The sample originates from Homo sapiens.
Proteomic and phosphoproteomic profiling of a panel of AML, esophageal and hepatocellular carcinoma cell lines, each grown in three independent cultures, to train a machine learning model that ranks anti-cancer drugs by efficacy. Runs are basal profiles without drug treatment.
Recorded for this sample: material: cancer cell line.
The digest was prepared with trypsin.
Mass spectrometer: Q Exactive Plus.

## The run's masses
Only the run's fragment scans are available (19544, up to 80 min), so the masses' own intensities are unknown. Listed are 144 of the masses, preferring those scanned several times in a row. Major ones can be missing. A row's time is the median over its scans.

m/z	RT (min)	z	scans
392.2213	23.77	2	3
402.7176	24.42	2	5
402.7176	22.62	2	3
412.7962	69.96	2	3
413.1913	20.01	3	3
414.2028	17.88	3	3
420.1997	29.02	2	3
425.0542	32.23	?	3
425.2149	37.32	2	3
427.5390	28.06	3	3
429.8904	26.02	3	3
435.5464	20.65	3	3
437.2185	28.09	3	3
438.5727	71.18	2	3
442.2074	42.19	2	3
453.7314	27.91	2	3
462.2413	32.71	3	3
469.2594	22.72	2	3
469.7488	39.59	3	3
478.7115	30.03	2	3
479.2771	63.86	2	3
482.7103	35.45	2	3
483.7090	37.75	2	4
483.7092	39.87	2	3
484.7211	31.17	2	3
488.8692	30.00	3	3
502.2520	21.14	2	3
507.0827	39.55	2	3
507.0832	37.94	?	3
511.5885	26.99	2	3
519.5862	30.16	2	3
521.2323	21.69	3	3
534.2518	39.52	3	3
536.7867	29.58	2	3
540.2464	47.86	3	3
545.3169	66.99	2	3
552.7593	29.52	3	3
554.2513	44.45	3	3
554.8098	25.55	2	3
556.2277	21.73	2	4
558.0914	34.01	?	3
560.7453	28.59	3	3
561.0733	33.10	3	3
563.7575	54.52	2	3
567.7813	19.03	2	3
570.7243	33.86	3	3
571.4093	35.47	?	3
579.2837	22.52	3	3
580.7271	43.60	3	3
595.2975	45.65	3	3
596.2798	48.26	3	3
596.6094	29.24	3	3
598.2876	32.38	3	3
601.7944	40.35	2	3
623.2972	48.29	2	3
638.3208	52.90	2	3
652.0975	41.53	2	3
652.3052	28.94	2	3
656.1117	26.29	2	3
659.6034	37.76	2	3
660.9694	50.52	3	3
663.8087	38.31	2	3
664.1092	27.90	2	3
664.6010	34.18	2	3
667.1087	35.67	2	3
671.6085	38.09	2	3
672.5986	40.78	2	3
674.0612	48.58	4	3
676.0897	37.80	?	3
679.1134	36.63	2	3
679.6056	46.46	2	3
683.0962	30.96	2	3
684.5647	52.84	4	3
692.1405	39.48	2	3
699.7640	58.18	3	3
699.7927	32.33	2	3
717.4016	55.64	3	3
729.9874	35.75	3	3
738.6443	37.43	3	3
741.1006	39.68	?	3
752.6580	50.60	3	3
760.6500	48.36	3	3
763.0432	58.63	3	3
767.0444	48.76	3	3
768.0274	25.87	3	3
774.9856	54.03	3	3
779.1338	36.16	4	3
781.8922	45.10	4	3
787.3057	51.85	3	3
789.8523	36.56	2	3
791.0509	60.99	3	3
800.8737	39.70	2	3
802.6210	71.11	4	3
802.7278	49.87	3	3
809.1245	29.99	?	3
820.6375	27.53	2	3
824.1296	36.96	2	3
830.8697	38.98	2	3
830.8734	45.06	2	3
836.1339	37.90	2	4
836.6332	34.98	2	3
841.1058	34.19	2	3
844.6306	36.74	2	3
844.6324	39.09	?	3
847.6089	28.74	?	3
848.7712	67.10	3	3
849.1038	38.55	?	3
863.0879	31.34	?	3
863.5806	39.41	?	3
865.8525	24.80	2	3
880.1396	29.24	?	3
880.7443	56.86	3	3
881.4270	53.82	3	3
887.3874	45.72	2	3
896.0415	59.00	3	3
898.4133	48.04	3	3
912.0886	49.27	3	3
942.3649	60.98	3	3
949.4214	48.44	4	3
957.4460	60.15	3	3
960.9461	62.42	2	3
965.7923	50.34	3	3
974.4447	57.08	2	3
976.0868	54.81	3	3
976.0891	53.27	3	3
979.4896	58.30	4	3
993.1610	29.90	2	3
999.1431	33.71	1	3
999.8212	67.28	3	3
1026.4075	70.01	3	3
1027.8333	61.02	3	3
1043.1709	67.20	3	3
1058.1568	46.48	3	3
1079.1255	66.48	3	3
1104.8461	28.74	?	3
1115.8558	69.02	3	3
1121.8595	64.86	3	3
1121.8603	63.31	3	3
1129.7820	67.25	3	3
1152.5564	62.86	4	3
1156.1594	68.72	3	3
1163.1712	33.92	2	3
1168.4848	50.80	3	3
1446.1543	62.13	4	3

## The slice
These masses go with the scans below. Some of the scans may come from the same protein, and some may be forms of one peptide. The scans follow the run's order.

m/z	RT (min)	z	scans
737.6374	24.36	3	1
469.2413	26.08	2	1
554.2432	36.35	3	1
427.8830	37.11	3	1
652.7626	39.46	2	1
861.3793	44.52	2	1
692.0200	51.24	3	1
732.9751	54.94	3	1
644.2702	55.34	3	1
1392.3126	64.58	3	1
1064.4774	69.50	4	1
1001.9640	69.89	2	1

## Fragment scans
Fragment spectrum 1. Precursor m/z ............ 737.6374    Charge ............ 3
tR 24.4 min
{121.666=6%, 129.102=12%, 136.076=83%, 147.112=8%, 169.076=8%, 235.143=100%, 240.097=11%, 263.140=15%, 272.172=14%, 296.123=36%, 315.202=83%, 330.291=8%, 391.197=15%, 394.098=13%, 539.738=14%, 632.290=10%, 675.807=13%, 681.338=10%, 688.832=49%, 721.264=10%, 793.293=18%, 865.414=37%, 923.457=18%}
Sequence: YVQEQDSGQSGS(+79.97)PSHNDPAK [more likely than not]; or YVQEQDSGQS(+79.97)GSPSHNDPAK [less likely]
Positional isomers that this scan does not fully resolve.
Ion assignments (best match): 147.112 -> y1 | 315.202 -> y3 | 681.338 -> y6 | 865.414 -> y8 | 263.140 -> b2 | 391.197 -> b3 | 129.102 -> y1-H2O | 632.290 -> y13-H3PO4^2 | 675.807 -> y14-H3PO4^2 | 235.143 -> a2 | 136.076 -> imm. Y

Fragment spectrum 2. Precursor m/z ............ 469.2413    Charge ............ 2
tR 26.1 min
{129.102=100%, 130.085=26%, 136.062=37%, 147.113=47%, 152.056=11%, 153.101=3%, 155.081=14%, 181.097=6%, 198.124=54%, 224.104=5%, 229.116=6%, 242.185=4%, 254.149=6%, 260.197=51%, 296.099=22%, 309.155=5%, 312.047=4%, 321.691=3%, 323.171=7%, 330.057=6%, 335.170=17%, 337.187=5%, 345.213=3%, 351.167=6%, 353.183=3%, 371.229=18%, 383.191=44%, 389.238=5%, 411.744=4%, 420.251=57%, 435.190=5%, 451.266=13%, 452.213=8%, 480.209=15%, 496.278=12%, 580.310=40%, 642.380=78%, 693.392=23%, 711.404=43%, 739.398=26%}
Sequence: KS(+79.97)PGVEIK [almost certain]
Ion assignments: 147.113 -> y1 | 260.197 -> y2 | 389.238 -> y3 | 642.380 -> y6 | 321.691 -> y6^2 | 296.099 -> b2 | 129.102 -> y1-H2O | 130.085 -> y1-NH3 | 242.185 -> y2-H2O | 371.229 -> y3-H2O | 711.404 -> y7-H3PO4 | 198.124 -> b2-H3PO4 | 451.266 -> b5-H3PO4 | 580.310 -> b6-H3PO4 | 693.392 -> b7-H3PO4 | 420.251 -> prec-H3PO4^2 | 155.081 -> PG internal | 229.116 -> VE internal | 254.149 -> PGV internal | 383.191 -> PGVE internal | 496.278 -> PGVEI internal

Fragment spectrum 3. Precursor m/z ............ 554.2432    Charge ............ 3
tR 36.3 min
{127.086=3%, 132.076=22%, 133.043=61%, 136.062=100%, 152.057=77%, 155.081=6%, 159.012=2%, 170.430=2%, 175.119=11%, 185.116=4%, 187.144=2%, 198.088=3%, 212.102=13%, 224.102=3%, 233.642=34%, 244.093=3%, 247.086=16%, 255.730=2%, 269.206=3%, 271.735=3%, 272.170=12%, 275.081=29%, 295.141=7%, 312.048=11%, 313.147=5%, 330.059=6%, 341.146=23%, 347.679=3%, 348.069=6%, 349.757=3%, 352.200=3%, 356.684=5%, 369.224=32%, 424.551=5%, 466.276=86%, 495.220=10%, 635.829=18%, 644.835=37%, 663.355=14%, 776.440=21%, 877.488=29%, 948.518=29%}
Sequence: GGC(+57.02)PGGEATLS(+79.97)QPPPR [almost certain]
Ion assignments: 175.119 -> y1 | 272.170 -> y2 | 369.224 -> y3 | 185.116 -> y3^2 | 466.276 -> y4 | 233.642 -> y4^2 | 275.081 -> b3 | 352.200 -> y3-NH3 | 663.355 -> y6-H3PO4 | 776.440 -> y7-H3PO4 | 877.488 -> y8-H3PO4 | 948.518 -> y9-H3PO4 | 644.835 -> y13-H3PO4^2 | 247.086 -> a3 | 127.086 -> PG-CO internal | 155.081 -> PG internal | 212.102 -> PGG internal | 244.093 -> GGE internal | 341.146 -> PGGE internal | 133.043 -> imm. C(cam)

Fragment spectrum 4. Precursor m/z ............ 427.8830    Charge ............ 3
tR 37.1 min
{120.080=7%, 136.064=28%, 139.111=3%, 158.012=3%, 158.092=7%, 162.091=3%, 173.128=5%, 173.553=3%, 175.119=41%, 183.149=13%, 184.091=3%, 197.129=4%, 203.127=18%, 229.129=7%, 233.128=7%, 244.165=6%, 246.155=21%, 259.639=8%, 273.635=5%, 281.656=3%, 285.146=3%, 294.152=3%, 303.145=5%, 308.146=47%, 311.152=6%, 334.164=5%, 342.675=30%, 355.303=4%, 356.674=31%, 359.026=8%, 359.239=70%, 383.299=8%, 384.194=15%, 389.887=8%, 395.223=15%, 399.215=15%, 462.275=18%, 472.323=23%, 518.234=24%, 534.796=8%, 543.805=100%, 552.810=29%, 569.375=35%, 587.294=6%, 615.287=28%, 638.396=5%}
Sequence: PYRES(+79.97)PLLAR [almost certain]
Ion assignments: 175.119 -> y1 | 246.155 -> y2 | 359.239 -> y3 | 472.323 -> y4 | 569.375 -> y5 | 273.635 -> b4^2 | 158.092 -> y1-NH3 | 229.129 -> y2-NH3 | 638.396 -> y6-H3PO4 | 462.275 -> y8-H3PO4^2 | 543.805 -> y9-H3PO4^2 | 399.215 -> b3-H2O | 615.287 -> b5-H3PO4 | 308.146 -> b5-H3PO4^2 | 356.674 -> b6-H3PO4^2 | 233.128 -> a2 | 395.223 -> prec-H3PO4^3

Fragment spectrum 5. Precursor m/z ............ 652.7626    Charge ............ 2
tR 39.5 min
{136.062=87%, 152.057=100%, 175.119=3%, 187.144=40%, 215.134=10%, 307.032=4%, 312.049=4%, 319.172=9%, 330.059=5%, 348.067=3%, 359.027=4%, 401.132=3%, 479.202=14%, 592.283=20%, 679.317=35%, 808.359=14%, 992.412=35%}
Sequence: TLS(+79.97)DESLC(+57.02)SGR [almost certain]
Ion assignments: 175.119 -> y1 | 319.172 -> y3 | 479.202 -> y4 | 592.283 -> y5 | 679.317 -> y6 | 808.359 -> y7 | 992.412 -> y9-H3PO4 | 187.144 -> a2

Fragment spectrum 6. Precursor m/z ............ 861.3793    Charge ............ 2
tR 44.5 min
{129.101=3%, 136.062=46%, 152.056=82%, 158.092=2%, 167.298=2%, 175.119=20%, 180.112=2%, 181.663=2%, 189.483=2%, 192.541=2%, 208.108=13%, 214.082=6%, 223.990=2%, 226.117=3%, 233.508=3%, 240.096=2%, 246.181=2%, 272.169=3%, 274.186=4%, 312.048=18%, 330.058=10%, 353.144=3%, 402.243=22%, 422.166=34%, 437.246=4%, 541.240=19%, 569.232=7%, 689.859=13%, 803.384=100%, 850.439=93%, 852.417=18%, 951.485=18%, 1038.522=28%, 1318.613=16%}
Sequence: QPSGS(+79.97)FSTPGSATYVR [highly likely]
Ion assignments: 175.119 -> y1 | 274.186 -> y2 | 437.246 -> y3 | 850.439 -> y8 | 951.485 -> y9 | 1038.522 -> y10 | 226.117 -> b2 | 158.092 -> y1-NH3 | 208.108 -> b2-H2O | 353.144 -> b4-NH3

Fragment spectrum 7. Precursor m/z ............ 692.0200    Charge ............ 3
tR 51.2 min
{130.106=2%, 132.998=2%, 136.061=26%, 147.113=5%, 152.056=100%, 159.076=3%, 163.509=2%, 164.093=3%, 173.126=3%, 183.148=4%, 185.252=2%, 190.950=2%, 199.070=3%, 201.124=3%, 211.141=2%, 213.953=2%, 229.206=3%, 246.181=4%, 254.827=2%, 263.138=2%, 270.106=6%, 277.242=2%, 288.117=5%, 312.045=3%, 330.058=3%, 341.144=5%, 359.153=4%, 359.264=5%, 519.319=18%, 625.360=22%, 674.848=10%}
Sequence: ASEAASPLPDS(+79.97)PGDKLVIVK [highly likely]
Ion assignments: 147.113 -> y1 | 246.181 -> y2 | 359.264 -> y3 | 159.076 -> b2 | 288.117 -> b3 | 359.153 -> b4 | 519.319 -> y10-H3PO4^2 | 625.360 -> y12-H3PO4^2 | 270.106 -> b3-H2O | 341.144 -> b4-H2O

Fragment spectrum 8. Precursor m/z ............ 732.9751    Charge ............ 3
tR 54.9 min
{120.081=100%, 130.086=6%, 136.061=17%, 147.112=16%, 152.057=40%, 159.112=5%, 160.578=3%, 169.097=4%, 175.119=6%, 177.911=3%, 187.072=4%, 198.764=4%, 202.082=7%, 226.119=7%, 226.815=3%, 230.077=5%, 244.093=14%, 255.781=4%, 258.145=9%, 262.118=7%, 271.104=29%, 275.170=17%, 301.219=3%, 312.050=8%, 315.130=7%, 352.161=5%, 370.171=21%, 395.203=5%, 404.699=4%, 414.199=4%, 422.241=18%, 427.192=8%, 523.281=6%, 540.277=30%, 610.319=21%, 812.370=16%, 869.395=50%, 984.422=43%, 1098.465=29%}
Sequence: SNS(+79.97)VGIQDAFNDGSDSTFQK [highly likely]; or S(+79.97)NSVGIQDAFNDGSDSTFQK [less likely]
Positional isomers that this scan does not fully resolve.
Ion assignments (best match): 147.112 -> y1 | 275.170 -> y2 | 422.241 -> y3 | 523.281 -> y4 | 610.319 -> y5 | 812.370 -> y7 | 869.395 -> y8 | 984.422 -> y9 | 1098.465 -> y10 | 202.082 -> b2 | 130.086 -> y1-NH3 | 258.145 -> y2-NH3 | 271.104 -> b3-H3PO4 | 370.171 -> b4-H3PO4 | 427.192 -> b5-H3PO4 | 540.277 -> b6-H3PO4 | 187.072 -> DA internal | 230.077 -> ND internal | 244.093 -> QD internal | 262.118 -> FN internal | 315.130 -> QDA internal | 414.199 -> GIQD internal | 120.081 -> imm. F

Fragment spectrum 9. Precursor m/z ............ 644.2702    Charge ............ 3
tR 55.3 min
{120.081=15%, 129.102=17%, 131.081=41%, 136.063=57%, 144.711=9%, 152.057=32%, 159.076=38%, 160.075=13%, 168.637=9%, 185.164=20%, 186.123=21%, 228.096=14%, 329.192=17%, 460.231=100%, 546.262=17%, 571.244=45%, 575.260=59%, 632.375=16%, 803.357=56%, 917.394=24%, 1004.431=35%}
Sequence: SAS(+79.97)FFAVHSNPMDMPGR [highly likely]; or S(+79.97)ASFFAVHSNPMDMPGR [less likely]
Positional isomers that this scan does not fully resolve.
Ion assignments (best match): 329.192 -> y3 | 460.231 -> y4 | 575.260 -> y5 | 803.357 -> y7 | 917.394 -> y8 | 1004.431 -> y9 | 571.244 -> y10^2 | 159.076 -> b2 | 228.096 -> b3-H3PO4 | 131.081 -> a2 | 120.081 -> imm. F

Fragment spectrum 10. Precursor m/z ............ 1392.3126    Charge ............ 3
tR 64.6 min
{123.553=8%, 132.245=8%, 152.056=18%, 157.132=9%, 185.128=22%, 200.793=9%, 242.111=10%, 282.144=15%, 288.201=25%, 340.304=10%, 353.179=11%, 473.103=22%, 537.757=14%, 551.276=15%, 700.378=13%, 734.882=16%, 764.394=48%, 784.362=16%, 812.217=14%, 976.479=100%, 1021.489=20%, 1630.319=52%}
Sequence: LAEAPS(+79.97)PAPTPSPTPVEDLGPQTSTSPGRLS(+79.97)PDFAEELR [less likely]; or LAEAPSPAPTPS(+79.97)PTPVEDLGPQTSTSPGRLS(+79.97)PDFAEELR [less likely]; or LAEAPSPAPTPSPTPVEDLGPQTSTS(+79.97)PGRLS(+79.97)PDFAEELR [less likely]; or LAEAPSPAPTPSPT(+79.97)PVEDLGPQTSTSPGRLS(+79.97)PDFAEELR [less likely]
Positional isomers that this scan does not fully resolve.
Ion assignments (best match): 288.201 -> y2 | 764.394 -> y6 | 976.479 -> y8 | 185.128 -> b2 | 734.882 -> y13-H3PO4^2 | 551.276 -> b6-H3PO4 | 157.132 -> a2 | 282.144 -> PSP internal

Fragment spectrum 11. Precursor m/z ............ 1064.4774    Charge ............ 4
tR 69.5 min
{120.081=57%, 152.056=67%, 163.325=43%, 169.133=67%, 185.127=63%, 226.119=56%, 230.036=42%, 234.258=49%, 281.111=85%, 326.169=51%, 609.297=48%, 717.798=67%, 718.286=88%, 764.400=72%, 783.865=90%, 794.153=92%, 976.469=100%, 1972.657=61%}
Sequence: no confident match

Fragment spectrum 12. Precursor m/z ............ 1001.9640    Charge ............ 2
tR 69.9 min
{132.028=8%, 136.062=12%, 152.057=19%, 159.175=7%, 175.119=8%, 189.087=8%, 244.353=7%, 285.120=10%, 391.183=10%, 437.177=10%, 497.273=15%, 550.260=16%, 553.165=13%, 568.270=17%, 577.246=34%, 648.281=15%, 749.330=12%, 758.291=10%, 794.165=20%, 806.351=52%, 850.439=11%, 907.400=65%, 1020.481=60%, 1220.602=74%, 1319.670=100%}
Sequence: STS(+79.97)QSIVSLLTGTAGEDEK [more likely than not]; or STSQS(+79.97)IVSLLTGTAGEDEK [less likely]; or S(+79.97)TSQSIVSLLTGTAGEDEK [less likely]
Positional isomers that this scan does not fully resolve.
Ion assignments (best match): 391.183 -> y3 | 577.246 -> y5 | 648.281 -> y6 | 749.330 -> y7 | 806.351 -> y8 | 907.400 -> y9 | 1020.481 -> y10 | 1220.602 -> y12 | 1319.670 -> y13 | 189.087 -> b2 | 553.165 -> b5-H2O

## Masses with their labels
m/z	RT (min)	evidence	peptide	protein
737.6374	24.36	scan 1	YVQEQDSGQSGS(+79.97)PSHNDPAK (site uncertain)	NFIB
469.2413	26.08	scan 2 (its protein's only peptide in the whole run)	KS(+79.97)PGVEIK	KCTD3 (rests on one peptide)
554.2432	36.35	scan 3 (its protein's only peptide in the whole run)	GGC(+57.02)PGGEATLS(+79.97)QPPPR	BTF3 (rests on one peptide)
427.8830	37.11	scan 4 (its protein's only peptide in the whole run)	PYRES(+79.97)PLLAR	KCTD3 (rests on one peptide)
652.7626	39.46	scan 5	TLS(+79.97)DESLC(+57.02)SGR	SIPA1L3
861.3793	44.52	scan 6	QPSGS(+79.97)FSTPGSATYVR	SIPA1L3
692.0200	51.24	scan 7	ASEAASPLPDS(+79.97)PGDKLVIVK	TNS3
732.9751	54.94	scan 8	SNS(+79.97)VGIQDAFNDGSDSTFQK (site uncertain)	ARID1A
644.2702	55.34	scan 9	SAS(+79.97)FFAVHSNPMDMPGR (site uncertain)	FNIP1
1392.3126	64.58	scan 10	LAEAPS(+79.97)PAPTPSPTPVEDLGPQTSTSPGRLS(+79.97)PDFAEELR (only a guess)	a variant or close relative of SCRIB, if the peptide is right
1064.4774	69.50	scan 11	no label	-
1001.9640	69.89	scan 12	STS(+79.97)QSIVSLLTGTAGEDEK (site uncertain)	USP43

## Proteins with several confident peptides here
- Scans 2 and 4: 2 peptides of BTB/POZ domain-containing protein KCTD3 (KCTD3, Q9Y597). These scans cover residues 649-658 and 710-717 of its 815 residues.
- Scans 5 and 6: 2 peptides of Signal-induced proliferation-associated 1-like protein 3 (SIPA1L3, O60292). These scans cover residues 1156-1171 and 1542-1552 of its 1781 residues.